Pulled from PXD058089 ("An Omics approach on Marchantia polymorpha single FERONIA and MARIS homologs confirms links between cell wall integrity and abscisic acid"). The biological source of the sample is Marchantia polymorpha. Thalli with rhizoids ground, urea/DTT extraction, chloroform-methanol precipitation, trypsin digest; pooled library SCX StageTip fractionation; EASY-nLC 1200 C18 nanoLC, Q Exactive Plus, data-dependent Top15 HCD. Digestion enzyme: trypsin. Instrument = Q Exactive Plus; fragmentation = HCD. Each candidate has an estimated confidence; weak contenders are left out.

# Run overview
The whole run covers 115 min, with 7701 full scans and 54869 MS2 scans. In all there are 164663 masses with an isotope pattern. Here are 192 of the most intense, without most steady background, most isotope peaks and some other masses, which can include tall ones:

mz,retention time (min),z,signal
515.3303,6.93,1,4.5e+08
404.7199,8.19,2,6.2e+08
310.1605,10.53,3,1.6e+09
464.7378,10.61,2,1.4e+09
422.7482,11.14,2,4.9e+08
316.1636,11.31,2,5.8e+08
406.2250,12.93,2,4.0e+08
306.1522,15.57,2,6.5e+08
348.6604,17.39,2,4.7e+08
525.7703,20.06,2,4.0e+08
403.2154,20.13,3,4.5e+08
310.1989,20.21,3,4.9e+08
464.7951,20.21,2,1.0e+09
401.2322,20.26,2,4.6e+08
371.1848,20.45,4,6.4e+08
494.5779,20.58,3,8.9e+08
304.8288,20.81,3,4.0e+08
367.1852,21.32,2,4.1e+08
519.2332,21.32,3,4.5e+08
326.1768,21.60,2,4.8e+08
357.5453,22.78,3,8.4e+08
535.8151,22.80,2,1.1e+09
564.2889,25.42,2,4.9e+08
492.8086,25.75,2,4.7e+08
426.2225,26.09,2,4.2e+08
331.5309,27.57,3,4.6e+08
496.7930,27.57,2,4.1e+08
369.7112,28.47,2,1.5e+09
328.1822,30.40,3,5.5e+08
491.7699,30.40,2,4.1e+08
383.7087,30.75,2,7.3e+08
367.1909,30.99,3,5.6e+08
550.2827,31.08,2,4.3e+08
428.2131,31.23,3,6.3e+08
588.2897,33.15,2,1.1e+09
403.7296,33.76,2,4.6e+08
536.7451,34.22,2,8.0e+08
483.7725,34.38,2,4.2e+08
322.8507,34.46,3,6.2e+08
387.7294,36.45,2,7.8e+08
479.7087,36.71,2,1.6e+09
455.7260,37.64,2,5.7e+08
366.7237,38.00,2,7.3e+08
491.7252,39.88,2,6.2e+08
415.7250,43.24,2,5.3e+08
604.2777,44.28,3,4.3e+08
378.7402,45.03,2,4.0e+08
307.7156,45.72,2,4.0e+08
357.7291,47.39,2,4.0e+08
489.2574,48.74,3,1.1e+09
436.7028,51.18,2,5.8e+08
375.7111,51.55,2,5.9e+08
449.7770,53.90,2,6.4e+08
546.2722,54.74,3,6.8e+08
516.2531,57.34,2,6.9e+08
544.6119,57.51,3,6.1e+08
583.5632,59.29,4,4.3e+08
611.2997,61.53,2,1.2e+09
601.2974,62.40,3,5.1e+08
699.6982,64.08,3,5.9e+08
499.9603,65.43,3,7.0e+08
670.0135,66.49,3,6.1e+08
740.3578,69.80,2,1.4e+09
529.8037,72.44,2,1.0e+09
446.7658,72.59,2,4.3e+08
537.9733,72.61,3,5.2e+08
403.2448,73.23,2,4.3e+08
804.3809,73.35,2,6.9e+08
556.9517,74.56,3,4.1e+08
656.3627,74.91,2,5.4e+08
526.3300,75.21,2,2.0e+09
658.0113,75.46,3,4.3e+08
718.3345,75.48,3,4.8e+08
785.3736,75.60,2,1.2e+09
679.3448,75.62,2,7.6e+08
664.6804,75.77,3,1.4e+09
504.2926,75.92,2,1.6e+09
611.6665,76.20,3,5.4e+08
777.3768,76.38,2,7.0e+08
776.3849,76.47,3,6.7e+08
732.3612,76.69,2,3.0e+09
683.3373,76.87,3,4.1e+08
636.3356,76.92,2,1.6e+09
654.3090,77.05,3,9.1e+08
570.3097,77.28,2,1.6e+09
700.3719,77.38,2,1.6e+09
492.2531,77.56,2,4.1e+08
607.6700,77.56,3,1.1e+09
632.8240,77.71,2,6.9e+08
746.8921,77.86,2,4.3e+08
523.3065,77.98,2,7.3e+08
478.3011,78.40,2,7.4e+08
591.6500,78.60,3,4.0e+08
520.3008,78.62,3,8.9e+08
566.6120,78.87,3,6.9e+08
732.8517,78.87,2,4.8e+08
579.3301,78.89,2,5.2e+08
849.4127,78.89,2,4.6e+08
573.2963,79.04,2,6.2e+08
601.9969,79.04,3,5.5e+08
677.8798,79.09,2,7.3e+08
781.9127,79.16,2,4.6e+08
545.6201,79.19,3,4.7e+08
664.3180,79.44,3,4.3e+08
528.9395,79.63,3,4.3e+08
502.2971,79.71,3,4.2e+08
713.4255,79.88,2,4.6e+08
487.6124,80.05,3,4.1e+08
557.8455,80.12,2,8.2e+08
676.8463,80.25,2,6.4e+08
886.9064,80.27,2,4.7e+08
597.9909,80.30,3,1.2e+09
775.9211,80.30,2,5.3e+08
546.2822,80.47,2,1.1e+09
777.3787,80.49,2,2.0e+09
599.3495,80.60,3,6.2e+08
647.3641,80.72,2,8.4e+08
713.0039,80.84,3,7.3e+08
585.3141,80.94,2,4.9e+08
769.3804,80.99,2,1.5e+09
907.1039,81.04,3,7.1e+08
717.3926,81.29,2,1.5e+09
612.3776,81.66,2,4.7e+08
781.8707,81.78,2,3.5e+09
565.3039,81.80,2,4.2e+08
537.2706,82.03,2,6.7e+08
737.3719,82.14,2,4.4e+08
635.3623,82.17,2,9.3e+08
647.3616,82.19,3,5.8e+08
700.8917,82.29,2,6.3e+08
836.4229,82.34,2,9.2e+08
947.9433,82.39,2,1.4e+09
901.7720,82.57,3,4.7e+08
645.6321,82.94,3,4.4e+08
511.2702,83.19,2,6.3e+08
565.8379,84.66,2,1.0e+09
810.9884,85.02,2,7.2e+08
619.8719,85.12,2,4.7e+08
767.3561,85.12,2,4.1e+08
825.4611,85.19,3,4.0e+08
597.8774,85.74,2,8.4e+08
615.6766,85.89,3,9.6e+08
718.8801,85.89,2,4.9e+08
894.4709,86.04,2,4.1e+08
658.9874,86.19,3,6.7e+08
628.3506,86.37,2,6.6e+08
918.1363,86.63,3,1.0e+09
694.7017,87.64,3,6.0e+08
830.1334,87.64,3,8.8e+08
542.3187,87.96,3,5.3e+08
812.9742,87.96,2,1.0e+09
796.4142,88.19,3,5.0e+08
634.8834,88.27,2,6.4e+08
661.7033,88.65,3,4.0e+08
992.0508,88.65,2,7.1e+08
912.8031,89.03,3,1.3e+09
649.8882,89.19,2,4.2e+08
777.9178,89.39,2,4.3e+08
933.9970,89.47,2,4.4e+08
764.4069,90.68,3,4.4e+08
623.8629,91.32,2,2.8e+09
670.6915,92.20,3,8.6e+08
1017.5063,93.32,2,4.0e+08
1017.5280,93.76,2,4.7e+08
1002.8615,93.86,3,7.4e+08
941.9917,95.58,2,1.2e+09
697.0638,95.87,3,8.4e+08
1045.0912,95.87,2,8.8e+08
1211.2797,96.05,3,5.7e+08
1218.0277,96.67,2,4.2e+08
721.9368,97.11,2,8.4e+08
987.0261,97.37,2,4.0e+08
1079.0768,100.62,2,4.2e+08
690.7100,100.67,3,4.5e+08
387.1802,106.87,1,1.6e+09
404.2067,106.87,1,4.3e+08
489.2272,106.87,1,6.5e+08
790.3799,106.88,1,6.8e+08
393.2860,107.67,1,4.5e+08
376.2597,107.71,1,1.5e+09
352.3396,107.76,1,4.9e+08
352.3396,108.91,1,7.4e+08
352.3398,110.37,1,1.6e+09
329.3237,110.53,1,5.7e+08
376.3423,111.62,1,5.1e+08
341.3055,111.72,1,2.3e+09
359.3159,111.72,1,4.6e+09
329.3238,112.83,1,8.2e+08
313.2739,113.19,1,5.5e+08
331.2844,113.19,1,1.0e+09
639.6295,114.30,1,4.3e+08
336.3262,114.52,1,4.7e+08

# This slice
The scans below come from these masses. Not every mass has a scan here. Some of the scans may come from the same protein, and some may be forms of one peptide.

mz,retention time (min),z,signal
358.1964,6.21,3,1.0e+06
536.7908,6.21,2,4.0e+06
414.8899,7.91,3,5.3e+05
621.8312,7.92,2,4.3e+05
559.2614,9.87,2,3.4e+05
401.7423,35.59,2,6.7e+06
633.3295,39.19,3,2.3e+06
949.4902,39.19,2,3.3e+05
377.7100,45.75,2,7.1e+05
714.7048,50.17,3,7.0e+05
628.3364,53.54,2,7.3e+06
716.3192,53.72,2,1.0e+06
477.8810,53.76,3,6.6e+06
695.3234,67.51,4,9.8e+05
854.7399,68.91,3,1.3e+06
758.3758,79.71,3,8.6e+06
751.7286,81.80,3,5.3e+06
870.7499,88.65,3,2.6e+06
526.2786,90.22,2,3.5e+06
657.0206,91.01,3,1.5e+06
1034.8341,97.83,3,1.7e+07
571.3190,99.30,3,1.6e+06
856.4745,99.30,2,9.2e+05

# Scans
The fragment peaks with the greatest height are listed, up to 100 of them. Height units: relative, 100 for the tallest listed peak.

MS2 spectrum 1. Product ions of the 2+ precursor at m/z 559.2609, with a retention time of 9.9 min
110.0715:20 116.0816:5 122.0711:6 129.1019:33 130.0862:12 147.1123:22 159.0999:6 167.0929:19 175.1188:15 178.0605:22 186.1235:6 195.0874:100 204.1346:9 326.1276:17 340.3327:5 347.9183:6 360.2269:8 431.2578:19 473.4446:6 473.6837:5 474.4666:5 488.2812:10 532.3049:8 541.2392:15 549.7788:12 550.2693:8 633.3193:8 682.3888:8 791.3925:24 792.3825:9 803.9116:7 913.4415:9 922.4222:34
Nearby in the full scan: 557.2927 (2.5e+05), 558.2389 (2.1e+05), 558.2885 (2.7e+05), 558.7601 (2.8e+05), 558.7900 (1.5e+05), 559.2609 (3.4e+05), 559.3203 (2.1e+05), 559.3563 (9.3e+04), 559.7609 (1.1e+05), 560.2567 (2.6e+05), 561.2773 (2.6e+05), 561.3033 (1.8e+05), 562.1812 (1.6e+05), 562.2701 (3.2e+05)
Best candidate: GHMGTSDANVK at M+1
Conf.: almost certain, 99%
Could also be: none
Identified fragments: Imm-H = 110.07, y1-H2O = 129.10, y1-NH3 = 130.09, y1 = 147.11, a2 = 167.09, b2 = 195.09, b3 = 326.13, y3 = 360.23, y4 = 431.26, y6 = 633.32, y8 = 791.39, y9 = 922.42

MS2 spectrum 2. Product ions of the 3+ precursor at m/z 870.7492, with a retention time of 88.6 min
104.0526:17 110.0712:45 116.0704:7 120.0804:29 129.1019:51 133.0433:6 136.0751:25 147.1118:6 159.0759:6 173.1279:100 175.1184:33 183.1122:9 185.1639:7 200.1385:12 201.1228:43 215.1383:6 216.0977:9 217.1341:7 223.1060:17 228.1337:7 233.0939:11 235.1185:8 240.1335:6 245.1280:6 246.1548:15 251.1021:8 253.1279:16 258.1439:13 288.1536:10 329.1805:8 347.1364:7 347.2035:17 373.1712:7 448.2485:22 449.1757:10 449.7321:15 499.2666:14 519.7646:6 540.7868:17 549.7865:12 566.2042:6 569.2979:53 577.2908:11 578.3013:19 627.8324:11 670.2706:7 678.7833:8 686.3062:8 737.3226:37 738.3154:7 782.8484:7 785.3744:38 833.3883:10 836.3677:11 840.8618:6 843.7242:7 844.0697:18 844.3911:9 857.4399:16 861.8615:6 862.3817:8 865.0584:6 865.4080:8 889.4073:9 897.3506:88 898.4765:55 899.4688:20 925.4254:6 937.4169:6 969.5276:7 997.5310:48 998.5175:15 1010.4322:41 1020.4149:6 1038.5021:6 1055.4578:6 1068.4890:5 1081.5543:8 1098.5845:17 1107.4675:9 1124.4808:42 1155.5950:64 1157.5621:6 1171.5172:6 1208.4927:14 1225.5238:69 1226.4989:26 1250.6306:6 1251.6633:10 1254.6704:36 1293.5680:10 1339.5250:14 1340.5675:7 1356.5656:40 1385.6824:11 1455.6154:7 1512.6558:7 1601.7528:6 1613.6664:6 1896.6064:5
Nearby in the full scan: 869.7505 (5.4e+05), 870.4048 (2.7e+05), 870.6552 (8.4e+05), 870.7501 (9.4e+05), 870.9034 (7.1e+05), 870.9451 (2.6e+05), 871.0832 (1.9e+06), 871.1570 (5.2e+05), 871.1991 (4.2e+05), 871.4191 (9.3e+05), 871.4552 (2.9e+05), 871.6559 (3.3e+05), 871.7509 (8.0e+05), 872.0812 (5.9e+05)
Best candidate: DLGRDEVIVTGVMTNLC(+57.02)C(+57.02)ETTAR
Conf.: almost certain, 99%
Could also be: none
Identified fragments: Imm-M = 104.05, Imm-C(cam) = 133.04, int TG = 159.08, y1 = 175.12, int NL-CO = 200.14, a2 = 201.12, int TN = 216.10, int NL = 228.13, int MT = 233.09, y2 = 246.15, a3 = 258.14, int TNL = 329.18, int MTN = 347.14, y3 = 347.20, y4 = 448.25, y7++ = 449.18, b8++ = 449.73, b9++ = 499.27, b10-H2O++ = 540.79, b10++ = 549.79, b11-H2O++ = 569.30, y5 = 577.29, b11++ = 578.30, b12++ = 627.83, y11-NH3++ = 670.27, y11++ = 678.78, b6 = 686.31, y6 = 737.32, b7 = 785.37, b16++ = 857.44, prec-NH3+++ = 865.06, y7 = 897.35, a9 = 969.53, b9 = 997.53, y8 = 1010.43, b10-NH3 = 1081.55, b10 = 1098.58, y9 = 1124.48, b11 = 1155.60, y10-NH3 = 1208.49, y10 = 1225.52, b12 = 1254.67, y11-NH3 = 1339.53, y11 = 1356.57, y12 = 1455.62, y13 = 1512.66

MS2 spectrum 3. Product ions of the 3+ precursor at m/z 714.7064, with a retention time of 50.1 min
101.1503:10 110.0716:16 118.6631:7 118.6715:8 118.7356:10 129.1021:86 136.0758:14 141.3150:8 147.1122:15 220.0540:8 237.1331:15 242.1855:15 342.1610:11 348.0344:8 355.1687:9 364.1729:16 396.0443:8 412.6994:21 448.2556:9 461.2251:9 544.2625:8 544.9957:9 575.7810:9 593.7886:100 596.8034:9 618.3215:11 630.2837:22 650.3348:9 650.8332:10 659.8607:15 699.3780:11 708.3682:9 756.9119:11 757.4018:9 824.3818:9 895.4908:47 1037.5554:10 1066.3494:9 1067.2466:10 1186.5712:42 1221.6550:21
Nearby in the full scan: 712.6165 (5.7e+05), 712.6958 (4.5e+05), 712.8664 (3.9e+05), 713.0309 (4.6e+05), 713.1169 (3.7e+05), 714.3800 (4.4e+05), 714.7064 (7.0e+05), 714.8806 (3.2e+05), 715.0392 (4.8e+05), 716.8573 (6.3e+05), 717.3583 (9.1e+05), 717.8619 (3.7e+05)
Best candidate: VHYETPPPPSAAPVVSQTHK
Conf.: highly likely, 90%
Could also be: none
Identified fragments: Imm-H = 110.07, y1-H2O = 129.10, Imm-Y = 136.08, y1 = 147.11, b2 = 237.13, b6-H2O++ = 355.17, b6++ = 364.17, b7++ = 412.70, y8++ = 448.26, b8++ = 461.23, b10-H2O++ = 544.26, b5 = 630.28, y13++ = 659.86, y6 = 699.38, y15++ = 756.91, b7 = 824.38, y8 = 895.49, y10 = 1037.56, y12 = 1221.66

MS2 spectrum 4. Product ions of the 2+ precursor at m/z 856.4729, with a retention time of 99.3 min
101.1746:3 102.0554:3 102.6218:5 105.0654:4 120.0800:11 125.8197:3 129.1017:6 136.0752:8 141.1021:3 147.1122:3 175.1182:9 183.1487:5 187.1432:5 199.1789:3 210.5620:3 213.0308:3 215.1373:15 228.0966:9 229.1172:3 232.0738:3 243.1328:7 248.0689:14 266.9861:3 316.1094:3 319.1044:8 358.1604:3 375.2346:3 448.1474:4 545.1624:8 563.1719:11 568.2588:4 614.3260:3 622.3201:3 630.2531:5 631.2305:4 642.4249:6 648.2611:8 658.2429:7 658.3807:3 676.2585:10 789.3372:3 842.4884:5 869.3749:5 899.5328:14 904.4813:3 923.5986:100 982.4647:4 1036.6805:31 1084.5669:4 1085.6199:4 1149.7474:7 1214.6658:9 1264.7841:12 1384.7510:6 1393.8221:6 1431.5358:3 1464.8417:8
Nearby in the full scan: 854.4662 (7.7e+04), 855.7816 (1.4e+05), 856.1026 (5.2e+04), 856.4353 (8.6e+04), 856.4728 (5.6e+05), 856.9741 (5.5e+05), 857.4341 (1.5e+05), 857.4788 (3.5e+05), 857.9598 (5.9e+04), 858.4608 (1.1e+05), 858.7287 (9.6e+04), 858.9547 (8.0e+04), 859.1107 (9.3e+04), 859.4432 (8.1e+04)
Best candidate: SC(+57.02)AEDILPAILQIIR
Conf.: almost certain, 99%
Could also be: none
Identified fragments: Imm-E = 102.06, y1 = 175.12, int DI = 229.12, int C(+57.02)A = 232.07, b2 = 248.07, int AED = 316.11, b3 = 319.10, int EDI = 358.16, b4 = 448.15, b5-H2O = 545.16, b5 = 563.17, y5 = 642.42, a6 = 648.26, b6-H2O = 658.24, b6 = 676.26, b7 = 789.34, y8 = 923.60, y9 = 1036.68, y10 = 1149.75, y11 = 1264.78, y12 = 1393.82

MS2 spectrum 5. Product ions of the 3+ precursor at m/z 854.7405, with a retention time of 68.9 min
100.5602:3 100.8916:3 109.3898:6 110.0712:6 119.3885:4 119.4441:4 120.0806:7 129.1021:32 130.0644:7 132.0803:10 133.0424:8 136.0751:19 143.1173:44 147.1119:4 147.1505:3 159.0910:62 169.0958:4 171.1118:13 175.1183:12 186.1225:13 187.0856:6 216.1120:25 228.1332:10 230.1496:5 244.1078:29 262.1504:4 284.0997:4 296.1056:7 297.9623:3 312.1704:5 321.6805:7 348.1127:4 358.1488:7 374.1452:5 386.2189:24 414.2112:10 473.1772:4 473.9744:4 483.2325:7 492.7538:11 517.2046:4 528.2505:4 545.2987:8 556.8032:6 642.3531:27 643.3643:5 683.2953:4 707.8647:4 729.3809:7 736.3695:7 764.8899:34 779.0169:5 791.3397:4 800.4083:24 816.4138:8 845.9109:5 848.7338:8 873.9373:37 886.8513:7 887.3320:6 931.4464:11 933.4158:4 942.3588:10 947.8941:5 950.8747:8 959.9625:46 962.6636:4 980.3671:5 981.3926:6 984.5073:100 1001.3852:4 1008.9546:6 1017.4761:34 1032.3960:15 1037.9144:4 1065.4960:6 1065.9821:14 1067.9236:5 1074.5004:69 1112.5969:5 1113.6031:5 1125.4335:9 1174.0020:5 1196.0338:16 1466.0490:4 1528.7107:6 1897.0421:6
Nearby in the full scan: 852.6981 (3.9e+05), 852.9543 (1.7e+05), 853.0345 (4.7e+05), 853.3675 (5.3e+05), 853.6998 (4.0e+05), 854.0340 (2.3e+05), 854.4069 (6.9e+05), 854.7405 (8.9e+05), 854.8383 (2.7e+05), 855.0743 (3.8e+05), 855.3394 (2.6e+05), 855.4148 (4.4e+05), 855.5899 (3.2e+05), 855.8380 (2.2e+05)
Best candidate: GIGWNDGDFAGGNSTKPASSPPSVSR at M+1
Conf.: almost certain, 99%
Could also be: none
Identified fragments: Imm-F = 120.08, a2 = 143.12, Imm-W = 159.09, int PA = 169.10, b2 = 171.11, y1 = 175.12, y4-NH3++ = 216.11, b3 = 228.13, int TK = 230.15, int GW = 244.11, y2 = 262.15, y6++ = 321.68, int GWN = 358.15, a4 = 386.22, b4 = 414.21, int GWND = 473.18, y10++ = 492.75, b5 = 528.25, y5 = 545.30, y11++ = 556.80, y6 = 642.35, y14++ = 707.86, y7 = 729.38, y15++ = 736.37, y16++ = 764.89, y17++ = 800.41, y8 = 816.41, prec-NH3+++ = 848.73, y18++ = 873.94, y19++ = 931.45, y20++ = 959.96, y10 = 984.51, b21++ = 1008.95, y21++ = 1017.48, y22-H2O++ = 1065.50, y22-NH3++ = 1065.98, y22++ = 1074.50, y11 = 1112.60, y11 M+1 = 1113.60, y24++ = 1196.03

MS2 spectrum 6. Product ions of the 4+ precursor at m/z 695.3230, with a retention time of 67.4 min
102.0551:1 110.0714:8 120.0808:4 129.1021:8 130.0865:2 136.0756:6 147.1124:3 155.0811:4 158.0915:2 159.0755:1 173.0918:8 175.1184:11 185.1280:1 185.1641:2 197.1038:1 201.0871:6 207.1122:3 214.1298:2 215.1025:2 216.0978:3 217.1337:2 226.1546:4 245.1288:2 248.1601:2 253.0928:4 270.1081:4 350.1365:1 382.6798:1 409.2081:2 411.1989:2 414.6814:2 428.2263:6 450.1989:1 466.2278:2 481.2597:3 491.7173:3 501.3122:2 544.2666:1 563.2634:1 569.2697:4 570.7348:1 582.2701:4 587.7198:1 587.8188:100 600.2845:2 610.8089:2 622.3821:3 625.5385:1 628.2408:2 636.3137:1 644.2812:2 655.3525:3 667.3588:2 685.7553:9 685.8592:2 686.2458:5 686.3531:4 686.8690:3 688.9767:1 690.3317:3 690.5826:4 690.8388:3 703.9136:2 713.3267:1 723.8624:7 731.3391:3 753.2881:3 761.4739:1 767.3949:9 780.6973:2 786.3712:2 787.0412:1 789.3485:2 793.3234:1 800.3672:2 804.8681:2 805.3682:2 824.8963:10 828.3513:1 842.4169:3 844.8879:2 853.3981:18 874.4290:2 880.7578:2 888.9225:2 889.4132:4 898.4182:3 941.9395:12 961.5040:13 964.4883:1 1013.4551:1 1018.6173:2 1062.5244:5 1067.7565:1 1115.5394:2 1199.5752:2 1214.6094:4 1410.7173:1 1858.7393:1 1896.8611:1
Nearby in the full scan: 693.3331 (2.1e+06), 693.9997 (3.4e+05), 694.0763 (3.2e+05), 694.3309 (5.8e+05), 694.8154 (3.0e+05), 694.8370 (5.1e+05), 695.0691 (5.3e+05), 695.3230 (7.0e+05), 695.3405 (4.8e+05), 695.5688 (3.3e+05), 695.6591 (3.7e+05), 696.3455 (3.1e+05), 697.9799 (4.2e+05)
Best candidate: TNM(+15.99)GPPVDATAPFFDHPTSDTSGNRK at M+2
Conf.: highly likely, 85%
Could also be: something else - less likely, 15%
Identified fragments: Imm-H = 110.07, Imm-F = 120.08, y1-H2O = 129.10, y1-NH3 = 130.09, y1 = 147.11, b2 = 216.10, y15+++ = 569.27, y11++ = 600.28, b7 = 713.33, y13++ = 731.34, y22+++ = 786.37, y14++ = 804.87, y23+++ = 805.37, b8 = 828.35, y15-NH3++ = 844.89, y15++ = 853.40, y16++ = 888.92, y10 = 1062.52, y11 = 1199.58

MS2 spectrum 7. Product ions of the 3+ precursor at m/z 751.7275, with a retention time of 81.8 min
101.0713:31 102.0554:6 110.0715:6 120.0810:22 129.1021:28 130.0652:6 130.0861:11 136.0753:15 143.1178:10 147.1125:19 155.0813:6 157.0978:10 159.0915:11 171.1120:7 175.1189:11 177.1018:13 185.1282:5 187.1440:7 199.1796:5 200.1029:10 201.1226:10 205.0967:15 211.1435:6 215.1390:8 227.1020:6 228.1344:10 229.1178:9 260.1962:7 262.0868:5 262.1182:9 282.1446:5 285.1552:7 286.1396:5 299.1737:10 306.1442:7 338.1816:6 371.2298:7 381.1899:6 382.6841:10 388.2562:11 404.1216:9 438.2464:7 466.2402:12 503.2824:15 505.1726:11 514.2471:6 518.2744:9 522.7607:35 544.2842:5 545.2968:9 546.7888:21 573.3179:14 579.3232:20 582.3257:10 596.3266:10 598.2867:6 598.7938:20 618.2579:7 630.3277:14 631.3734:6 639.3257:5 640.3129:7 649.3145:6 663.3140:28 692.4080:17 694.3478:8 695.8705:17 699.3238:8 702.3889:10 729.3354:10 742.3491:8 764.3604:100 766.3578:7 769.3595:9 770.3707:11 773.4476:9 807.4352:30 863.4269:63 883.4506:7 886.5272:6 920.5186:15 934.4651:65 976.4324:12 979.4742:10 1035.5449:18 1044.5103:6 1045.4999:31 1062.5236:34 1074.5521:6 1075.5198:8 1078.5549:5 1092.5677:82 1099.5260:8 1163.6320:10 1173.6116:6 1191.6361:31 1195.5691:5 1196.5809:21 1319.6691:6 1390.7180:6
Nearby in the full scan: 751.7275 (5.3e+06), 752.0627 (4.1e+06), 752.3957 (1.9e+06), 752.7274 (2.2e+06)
Best candidate: ITNHLLDLDGVQAVTC(+57.02)DQIK
Conf.: highly likely, 90%
Could also be: none
Identified fragments: Imm-Q = 101.07, Imm-H = 110.07, y1-H2O = 129.10, y1-NH3 = 130.09, int AV-CO = 143.12, y1 = 147.11, int GV = 157.10, int AV = 171.11, a2 = 187.14, int QA = 200.10, int VT = 201.12, b2 = 215.14, int VQ = 228.13, int LD = 229.12, y2 = 260.20, int TC(+57.02) = 262.09, int GVQ = 285.16, int LDG = 286.14, int VQA = 299.17, y3-NH3 = 371.23, y6++ = 382.68, y3 = 388.26, int C(+57.02)DQ = 404.12, a4 = 438.25, b4 = 466.24, y4 = 503.28, int TC(+57.02)DQ = 505.17, b9++ = 518.27, y9-H2O++ = 522.76, b10++ = 546.79, b5 = 579.32, b11++ = 596.33, y5 = 663.31, b6 = 692.41, b13++ = 695.87, y6 = 764.36, b7 = 807.44, y7 = 863.43, b8 = 920.52, y8 = 934.47, b9 = 1035.54, y9-H2O = 1044.51, y9-NH3 = 1045.50, y9 = 1062.52, b10-H2O = 1074.55, b10 = 1092.57, b11 = 1191.64

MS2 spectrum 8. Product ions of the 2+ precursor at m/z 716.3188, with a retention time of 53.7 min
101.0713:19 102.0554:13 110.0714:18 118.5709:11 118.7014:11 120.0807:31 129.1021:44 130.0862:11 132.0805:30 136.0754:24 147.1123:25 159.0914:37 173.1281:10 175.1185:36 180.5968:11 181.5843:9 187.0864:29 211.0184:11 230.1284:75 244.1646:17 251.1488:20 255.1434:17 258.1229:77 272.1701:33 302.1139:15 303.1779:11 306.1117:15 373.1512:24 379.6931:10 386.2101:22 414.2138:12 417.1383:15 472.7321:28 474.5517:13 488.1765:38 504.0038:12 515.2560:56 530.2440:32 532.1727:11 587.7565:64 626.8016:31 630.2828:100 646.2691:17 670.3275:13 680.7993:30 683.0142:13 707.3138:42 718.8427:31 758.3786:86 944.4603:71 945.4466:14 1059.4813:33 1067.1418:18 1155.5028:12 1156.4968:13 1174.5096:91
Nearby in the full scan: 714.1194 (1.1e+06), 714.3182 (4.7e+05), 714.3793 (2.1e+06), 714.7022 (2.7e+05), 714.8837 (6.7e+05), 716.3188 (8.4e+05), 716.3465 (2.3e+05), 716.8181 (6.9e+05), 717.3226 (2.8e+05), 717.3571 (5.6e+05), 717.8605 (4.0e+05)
Best candidate: AWDDWKDENPR
Conf.: almost certain, 99%
Could also be: none
Identified fragments: Imm-E = 102.06, Imm-W = 159.09, y1 = 175.12, a2 = 230.13, y2-NH3 = 255.14, b2 = 258.12, y2 = 272.17, int WD = 302.11, b3 = 373.15, y6++ = 379.69, y3 = 386.21, int WDD = 417.14, y7++ = 472.73, b4 = 488.18, y4 = 515.26, y8++ = 530.24, y9++ = 587.76, y5 = 630.28, y10++ = 680.80, prec-H2O++ = 707.31, y6 = 758.38, y7 = 944.46, y8 = 1059.48, y9-H2O = 1156.50, y9 = 1174.51

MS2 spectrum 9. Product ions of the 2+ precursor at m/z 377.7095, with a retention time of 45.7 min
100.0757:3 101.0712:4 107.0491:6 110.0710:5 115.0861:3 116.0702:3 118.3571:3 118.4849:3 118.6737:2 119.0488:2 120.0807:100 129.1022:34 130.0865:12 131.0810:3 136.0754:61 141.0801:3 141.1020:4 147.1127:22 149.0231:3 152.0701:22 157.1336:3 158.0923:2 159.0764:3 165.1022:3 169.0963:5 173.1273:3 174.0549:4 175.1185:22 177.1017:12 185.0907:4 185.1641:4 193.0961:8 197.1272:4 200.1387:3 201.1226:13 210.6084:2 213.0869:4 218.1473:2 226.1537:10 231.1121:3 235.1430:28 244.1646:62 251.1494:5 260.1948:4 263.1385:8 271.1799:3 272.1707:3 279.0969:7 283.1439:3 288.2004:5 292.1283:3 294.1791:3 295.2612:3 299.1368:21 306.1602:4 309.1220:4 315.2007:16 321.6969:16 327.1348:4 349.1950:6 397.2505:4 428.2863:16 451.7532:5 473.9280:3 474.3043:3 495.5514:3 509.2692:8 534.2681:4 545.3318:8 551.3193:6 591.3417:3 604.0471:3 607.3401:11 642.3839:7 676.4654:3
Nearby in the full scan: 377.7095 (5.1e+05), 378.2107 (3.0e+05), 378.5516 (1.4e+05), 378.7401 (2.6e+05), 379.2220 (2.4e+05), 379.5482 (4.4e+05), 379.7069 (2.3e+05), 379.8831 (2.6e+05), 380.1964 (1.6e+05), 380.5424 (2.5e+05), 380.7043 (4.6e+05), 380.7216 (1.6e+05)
Best candidate: no peptide assigned

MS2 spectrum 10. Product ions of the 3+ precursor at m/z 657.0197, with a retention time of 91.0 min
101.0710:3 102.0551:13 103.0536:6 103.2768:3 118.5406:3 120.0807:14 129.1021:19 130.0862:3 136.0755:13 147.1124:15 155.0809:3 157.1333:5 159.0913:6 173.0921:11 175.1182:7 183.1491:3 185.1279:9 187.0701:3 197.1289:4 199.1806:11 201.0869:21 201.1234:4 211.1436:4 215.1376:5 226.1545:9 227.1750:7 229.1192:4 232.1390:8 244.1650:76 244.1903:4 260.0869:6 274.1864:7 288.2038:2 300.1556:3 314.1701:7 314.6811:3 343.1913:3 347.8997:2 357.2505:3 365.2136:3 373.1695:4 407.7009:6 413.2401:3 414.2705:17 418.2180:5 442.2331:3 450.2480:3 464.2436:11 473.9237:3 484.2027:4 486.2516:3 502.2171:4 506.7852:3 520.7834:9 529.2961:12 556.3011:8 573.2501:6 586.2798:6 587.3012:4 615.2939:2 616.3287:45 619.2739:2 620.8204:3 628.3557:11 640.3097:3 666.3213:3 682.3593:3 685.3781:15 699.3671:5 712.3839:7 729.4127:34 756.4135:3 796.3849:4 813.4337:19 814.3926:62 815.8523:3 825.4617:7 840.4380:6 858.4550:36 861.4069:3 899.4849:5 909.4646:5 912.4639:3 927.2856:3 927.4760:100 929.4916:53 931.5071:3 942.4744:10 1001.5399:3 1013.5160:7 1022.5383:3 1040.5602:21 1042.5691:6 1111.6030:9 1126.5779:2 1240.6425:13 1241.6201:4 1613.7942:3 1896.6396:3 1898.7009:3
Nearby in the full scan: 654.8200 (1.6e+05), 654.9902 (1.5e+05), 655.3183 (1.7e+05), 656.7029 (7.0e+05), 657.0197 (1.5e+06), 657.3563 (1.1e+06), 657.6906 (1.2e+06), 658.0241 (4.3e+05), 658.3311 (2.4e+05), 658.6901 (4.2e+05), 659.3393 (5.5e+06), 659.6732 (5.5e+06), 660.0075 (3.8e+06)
Best candidate: KGPTSDLDLLAEISDGLPK
Conf.: almost certain, 99%
Could also be: none
Identified fragments: Imm-E = 102.06, y1-H2O = 129.10, y1-NH3 = 130.09, y1 = 147.11, int GP = 155.08, int LA-CO = 157.13, int AE-CO = 173.09, int LP-CO = 183.15, int LA = 185.13, int LL-CO = 199.18, int AE = 201.09, int IS = 201.12, int LP = 211.14, y2-H2O = 226.15, int LL = 227.18, int DL = 229.12, y2 = 244.17, int SDG = 260.09, y6-NH3++ = 300.16, int LAE = 314.17, y3 = 357.25, y7++ = 365.21, int ISDG = 373.17, b8++ = 407.70, int DLLA = 413.24, y4 = 414.27, b9++ = 464.24, b10++ = 520.78, y5 = 529.30, b11++ = 556.30, b6 = 586.28, y6 = 616.33, b12++ = 620.82, b7 = 699.37, y7-NH3 = 712.38, y7 = 729.41, b8-H2O = 796.38, b8 = 814.39, y8-H2O = 840.44, y8 = 858.46, a9 = 899.48, b9-H2O = 909.46, y9-NH3 = 912.46, b9 = 927.48, y9 = 929.49, b10 = 1040.56, y10 = 1042.57, b11 = 1111.60, b12 = 1240.64

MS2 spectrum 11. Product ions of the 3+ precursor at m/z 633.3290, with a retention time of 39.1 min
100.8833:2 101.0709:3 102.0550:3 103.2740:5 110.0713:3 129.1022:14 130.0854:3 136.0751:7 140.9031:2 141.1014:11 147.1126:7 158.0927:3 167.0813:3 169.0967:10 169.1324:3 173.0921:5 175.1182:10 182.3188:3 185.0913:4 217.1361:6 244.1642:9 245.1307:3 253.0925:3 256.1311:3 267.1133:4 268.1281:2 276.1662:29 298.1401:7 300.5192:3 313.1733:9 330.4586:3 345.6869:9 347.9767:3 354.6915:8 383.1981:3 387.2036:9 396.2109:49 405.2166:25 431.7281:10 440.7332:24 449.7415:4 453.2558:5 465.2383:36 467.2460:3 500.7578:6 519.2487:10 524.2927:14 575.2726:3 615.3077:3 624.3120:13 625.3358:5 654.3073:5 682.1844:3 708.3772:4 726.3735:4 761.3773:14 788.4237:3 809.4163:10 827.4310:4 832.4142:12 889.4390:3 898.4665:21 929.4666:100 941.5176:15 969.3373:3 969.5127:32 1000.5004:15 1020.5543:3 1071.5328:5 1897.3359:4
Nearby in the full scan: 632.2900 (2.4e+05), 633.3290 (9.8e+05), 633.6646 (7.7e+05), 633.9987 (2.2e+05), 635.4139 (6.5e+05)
Best candidate: RAPQATTTAAPAEIQDTR
Conf.: almost certain, 99%
Could also be: none
Identified fragments: Imm-Q = 101.07, Imm-E = 102.06, int AP-CO = 141.10, y1-NH3 = 158.09, int AP = 169.10, int AT = 173.09, y1 = 175.12, y2 = 276.17, int PAE = 298.14, b6++ = 313.17, b7-H2O++ = 354.69, b8-H2O++ = 405.22, b9-H2O++ = 440.73, b9++ = 449.74, b4 = 453.26, y8++ = 465.24, y9++ = 500.76, y4 = 519.25, b5 = 524.29, y5-NH3 = 615.31, b6 = 625.34, int PAEIQD = 654.31, b7-H2O = 708.38, y6 = 761.38, b8-H2O = 809.42, b8 = 827.43, y7 = 832.41, b9 = 898.47, y8 = 929.47, a10 = 941.52, b10 = 969.51, y9 = 1000.50, y10 = 1071.53

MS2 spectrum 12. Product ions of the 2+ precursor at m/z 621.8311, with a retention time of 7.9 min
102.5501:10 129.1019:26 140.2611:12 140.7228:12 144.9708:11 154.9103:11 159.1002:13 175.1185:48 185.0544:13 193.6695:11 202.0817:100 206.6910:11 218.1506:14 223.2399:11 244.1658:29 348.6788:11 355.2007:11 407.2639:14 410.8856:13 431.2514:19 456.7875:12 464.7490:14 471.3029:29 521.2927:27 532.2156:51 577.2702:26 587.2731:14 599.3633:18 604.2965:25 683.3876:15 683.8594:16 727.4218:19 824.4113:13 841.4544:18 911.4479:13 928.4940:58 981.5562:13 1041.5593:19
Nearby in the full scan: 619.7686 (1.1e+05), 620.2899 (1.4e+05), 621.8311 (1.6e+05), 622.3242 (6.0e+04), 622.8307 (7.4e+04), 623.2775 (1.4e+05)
Best candidate: SNISNQQPAKR
Conf.: almost certain, 99%
Could also be: none
Identified fragments: y1 = 175.12, b2-NH3 = 185.05, b2 = 202.08, y8++ = 464.75, y4 = 471.30, y9++ = 521.29, y5 = 599.36, y6 = 727.42, y7 = 841.45, y8 = 928.49

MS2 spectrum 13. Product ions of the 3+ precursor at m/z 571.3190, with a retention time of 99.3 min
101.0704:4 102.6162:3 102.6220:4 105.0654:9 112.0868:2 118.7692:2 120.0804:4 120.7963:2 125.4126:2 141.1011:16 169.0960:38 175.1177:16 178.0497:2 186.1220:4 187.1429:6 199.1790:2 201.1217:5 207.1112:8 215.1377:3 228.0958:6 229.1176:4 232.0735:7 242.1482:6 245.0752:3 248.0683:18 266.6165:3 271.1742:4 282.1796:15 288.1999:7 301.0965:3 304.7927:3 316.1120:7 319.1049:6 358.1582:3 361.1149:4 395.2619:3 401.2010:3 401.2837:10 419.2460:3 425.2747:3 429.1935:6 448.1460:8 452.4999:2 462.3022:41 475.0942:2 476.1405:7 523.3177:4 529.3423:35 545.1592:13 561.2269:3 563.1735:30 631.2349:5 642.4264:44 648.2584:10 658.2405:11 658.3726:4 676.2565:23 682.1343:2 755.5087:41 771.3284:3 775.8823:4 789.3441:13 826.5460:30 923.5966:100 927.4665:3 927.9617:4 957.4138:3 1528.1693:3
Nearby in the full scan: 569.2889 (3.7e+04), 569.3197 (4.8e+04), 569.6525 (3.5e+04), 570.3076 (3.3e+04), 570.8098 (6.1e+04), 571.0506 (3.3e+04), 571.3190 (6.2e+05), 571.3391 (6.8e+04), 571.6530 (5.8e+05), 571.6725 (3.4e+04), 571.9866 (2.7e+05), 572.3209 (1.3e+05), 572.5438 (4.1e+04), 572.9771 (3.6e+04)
The same neutral mass as scan 4, in a different charge state and at about the same time. The peaks in common include that scan's b3, b4, b5, b6, b7, y1, y5 and y8.
Best candidate: SC(+57.02)AEDILPAILQIIR
Conf.: almost certain, 99%
Could also be: none
Identified fragments: Imm-Q = 101.07, Imm-R-NH3 = 112.09, int PA-CO = 141.10, int PA = 169.10, y1 = 175.12, int DI-CO = 201.12, int DI = 229.12, int C(+57.02)A = 232.07, int LQ = 242.15, int ED = 245.08, b2 = 248.07, y2-NH3 = 271.17, int LPA = 282.18, y2 = 288.20, b3-H2O = 301.10, int AED = 316.11, b3 = 319.10, int EDI = 358.16, int C(+57.02)AE = 361.11, int ILPA = 395.26, y3 = 401.28, int AEDI = 429.19, b4 = 448.15, y8++ = 462.30, int C(+57.02)AED = 476.14, int PAILQ = 523.32, y4 = 529.34, b5-H2O = 545.16, b5 = 563.17, y5 = 642.43, a6 = 648.26, b6-H2O = 658.24, b6 = 676.26, y6 = 755.51, b7-H2O = 771.33, b7 = 789.34, y7 = 826.55, y8 = 923.60

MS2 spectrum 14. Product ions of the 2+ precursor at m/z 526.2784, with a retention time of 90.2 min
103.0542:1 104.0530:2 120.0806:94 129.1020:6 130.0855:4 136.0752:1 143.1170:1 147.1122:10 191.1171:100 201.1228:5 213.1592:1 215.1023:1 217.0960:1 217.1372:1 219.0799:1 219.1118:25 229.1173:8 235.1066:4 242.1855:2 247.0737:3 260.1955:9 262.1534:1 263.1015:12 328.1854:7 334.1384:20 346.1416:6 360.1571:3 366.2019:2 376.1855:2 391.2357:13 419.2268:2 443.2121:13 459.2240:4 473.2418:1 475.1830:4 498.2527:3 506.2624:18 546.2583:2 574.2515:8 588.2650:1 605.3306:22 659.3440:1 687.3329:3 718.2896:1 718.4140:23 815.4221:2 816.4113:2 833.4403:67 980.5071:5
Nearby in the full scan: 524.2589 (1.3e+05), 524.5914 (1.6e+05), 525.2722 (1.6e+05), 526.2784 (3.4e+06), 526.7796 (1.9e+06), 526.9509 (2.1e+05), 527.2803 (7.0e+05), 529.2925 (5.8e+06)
Best candidate: AFDLVDMLK
Conf.: almost certain, 99%
Could also be: none
Identified fragments: Imm-M = 104.05, Imm-F = 120.08, y1-H2O = 129.10, y1-NH3 = 130.09, y1 = 147.11, a2 = 191.12, int DL-CO = 201.12, int LV = 213.16, int VD = 215.10, int DM-CO = 219.08, b2 = 219.11, int DL = 229.12, int FD-CO = 235.11, y2-H2O = 242.19, int DM = 247.07, y2 = 260.20, int FD = 263.10, int DLV = 328.19, b3 = 334.14, int VDM = 346.14, int DML = 360.16, int FDL = 376.19, y3 = 391.24, int DLVD = 443.21, int LVDM = 459.22, y4 = 506.26, y5 = 605.33, y6 = 718.41, y7-H2O = 815.42, y7-NH3 = 816.41, y7 = 833.44, y8 = 980.51

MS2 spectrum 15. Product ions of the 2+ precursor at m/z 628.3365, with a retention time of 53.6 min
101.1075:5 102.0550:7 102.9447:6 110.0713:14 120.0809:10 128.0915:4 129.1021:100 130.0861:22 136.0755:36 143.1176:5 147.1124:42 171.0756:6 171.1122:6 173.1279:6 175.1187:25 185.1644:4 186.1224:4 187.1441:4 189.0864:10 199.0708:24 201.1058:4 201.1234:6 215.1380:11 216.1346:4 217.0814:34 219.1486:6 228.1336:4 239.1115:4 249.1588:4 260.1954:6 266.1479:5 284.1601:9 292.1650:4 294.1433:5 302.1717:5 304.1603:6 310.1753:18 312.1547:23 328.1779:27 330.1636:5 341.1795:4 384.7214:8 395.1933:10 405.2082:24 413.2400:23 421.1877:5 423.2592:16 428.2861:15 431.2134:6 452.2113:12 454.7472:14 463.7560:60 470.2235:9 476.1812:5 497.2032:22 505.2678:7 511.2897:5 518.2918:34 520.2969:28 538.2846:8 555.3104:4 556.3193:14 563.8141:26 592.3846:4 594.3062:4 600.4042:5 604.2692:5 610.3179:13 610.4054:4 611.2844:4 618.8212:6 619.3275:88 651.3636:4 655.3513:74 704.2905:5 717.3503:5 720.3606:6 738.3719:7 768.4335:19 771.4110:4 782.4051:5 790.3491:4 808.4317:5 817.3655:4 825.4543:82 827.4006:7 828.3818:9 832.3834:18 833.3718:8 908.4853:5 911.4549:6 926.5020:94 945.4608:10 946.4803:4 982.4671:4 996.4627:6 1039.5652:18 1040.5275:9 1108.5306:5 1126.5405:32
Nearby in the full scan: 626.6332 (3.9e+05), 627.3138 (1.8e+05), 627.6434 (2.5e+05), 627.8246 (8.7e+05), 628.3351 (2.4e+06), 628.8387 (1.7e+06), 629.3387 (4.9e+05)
Best candidate: ESITGLHLTER
Conf.: almost certain, 99%
Could also be: none
Identified fragments: a1 = 102.06, Imm-H = 110.07, int GL-CO = 143.12, int GL = 171.11, int SI-CO = 173.13, y1 = 175.12, int IT-CO = 187.14, a2 = 189.09, b2-H2O = 199.07, int SI = 201.12, int IT = 215.14, b2 = 217.08, a3 = 302.17, y2 = 304.16, b3-H2O = 312.15, y5++ = 328.18, b3 = 330.16, y6++ = 384.72, y3 = 405.21, b4 = 431.21, y8-H2O++ = 454.75, y8++ = 463.76, b5-H2O = 470.22, y9-H2O++ = 511.29, y4 = 518.29, y9++ = 520.30, y10++ = 563.81, prec-H2O++ = 619.33, y5 = 655.35, b7-H2O = 720.36, b7 = 738.37, y6 = 768.43, y7-NH3 = 808.43, y7 = 825.45, y8-H2O = 908.49, y8 = 926.50

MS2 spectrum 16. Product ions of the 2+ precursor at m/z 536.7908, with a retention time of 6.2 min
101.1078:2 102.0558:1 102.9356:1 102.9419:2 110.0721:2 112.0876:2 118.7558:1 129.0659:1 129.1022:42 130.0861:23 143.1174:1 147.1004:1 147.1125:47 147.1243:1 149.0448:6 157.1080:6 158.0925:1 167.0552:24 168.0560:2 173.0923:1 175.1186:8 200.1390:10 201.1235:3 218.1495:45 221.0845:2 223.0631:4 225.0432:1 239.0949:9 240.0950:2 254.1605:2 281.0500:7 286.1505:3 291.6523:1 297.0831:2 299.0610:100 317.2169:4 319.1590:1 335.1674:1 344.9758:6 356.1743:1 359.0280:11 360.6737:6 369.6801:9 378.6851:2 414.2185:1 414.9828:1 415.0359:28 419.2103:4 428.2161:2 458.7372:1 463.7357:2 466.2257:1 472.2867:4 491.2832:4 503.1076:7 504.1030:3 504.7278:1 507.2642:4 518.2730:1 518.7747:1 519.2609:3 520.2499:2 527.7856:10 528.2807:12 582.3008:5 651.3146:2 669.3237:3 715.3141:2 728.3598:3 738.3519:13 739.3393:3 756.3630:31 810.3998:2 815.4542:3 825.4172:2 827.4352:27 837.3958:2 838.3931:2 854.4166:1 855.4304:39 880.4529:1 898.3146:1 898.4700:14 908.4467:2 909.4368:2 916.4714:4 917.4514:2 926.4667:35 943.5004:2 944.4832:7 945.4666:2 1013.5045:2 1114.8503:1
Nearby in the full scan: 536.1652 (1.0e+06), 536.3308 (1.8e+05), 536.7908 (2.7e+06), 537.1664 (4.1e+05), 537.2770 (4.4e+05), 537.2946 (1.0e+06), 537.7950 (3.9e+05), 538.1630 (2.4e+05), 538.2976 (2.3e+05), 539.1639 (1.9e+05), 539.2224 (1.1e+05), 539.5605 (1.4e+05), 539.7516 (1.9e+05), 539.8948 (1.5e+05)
Best candidate: RPQAESSVAK
Conf.: almost certain, 99%
Could also be: none
Identified fragments: Imm-K = 101.11, Imm-E = 102.06, Imm-R-NH3 = 112.09, y1-H2O = 129.10, y1-NH3 = 130.09, y1 = 147.11, y2-H2O = 200.14, y2-NH3 = 201.12, y2 = 218.15, b2 = 254.16, b5++ = 291.65, y3 = 317.22, b6++ = 335.17, b7-H2O++ = 369.68, b7++ = 378.69, b8-H2O++ = 419.21, b8++ = 428.22, y9++ = 458.74, b9++ = 463.74, y5 = 491.28, prec-H2O++ = 527.79, prec-NH3++ = 528.28, b5 = 582.30, b6-H2O = 651.31, b6 = 669.32, b7-H2O = 738.35, b7-NH3 = 739.34, b7 = 756.36, a8 = 827.44, b8-NH3 = 838.39, b8 = 855.43, y9-H2O = 898.47, b9-H2O = 908.45, b9-NH3 = 909.44, y9 = 916.47, b9 = 926.47

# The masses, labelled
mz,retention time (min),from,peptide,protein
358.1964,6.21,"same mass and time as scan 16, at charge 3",RPQAESSVAK,Uncharacterized protein (A0A176WP10)
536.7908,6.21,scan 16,RPQAESSVAK,Uncharacterized protein (A0A176WP10)
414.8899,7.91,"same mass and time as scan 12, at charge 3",SNISNQQPAKR,Uncharacterized protein (A0A176WP10)
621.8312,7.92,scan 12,SNISNQQPAKR,Uncharacterized protein (A0A176WP10)
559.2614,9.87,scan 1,GHMGTSDANVK at M+1,Uncharacterized protein (A0A176WP10)
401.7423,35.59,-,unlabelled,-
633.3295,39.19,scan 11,RAPQATTTAAPAEIQDTR,Uncharacterized protein (A0A176WP10)
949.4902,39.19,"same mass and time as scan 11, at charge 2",RAPQATTTAAPAEIQDTR,Uncharacterized protein (A0A176WP10)
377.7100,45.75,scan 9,unlabelled,-
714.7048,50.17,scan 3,VHYETPPPPSAAPVVSQTHK,Uncharacterized protein (A0A176WP10)
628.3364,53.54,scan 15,ESITGLHLTER,HMA domain-containing protein (A0A176VH26)
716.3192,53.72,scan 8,AWDDWKDENPR,TAP42-like protein (A0A176VZ46)
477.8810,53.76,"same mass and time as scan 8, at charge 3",AWDDWKDENPR,TAP42-like protein (A0A176VZ46)
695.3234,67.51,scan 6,TNM(+15.99)GPPVDATAPFFDHPTSDTSGNRK at M+2,Uncharacterized protein (A0A176WP10)
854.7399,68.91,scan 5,GIGWNDGDFAGGNSTKPASSPPSVSR at M+1,Uncharacterized protein (A0A176WP10)
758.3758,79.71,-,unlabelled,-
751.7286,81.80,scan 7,ITNHLLDLDGVQAVTC(+57.02)DQIK,HMA domain-containing protein (A0A176VH26)
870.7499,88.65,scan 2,DLGRDEVIVTGVMTNLC(+57.02)C(+57.02)ETTAR,Isochorismatase-like domain-containing protein (A0A2R6W220)
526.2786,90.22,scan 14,AFDLVDMLK,TAP42-like protein (A0A176VZ46)
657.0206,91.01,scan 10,KGPTSDLDLLAEISDGLPK,Uncharacterized protein (A0A176WP10)
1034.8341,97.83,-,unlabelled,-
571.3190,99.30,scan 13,SC(+57.02)AEDILPAILQIIR,Isochorismatase-like domain-containing protein (A0A2R6W220)
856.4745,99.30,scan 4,SC(+57.02)AEDILPAILQIIR,Isochorismatase-like domain-containing protein (A0A2R6W220)

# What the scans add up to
- Scans 1, 3, 5, 6, 10, 11, 12 and 16: 8 peptides of Uncharacterized protein (AXG93_1054s1180, A0A176WP10). These scans cover residues 365-375, 417-435, 1084-1109, 1167-1176, 1321-1340, 1425-1450, 1477-1487 and 1512-1529 of its 1612 residues.
- Scans 2, 4 and 13: 2 peptides of Isochorismatase-like domain-containing protein (MARPO_0180s0008, A0A2R6W220). These scans cover residues 41-55 and 130-152 of its 205 residues.
- Scans 7 and 15: 2 peptides of HMA domain-containing protein (AXG93_3960s1490, A0A176VH26). These scans cover residues 73-83 and 199-218 of its 582 residues.
- Scans 8 and 14: 2 peptides of TAP42-like protein (AXG93_1298s1130, A0A176VZ46). These scans cover residues 204-212 and 385-395 of its 406 residues.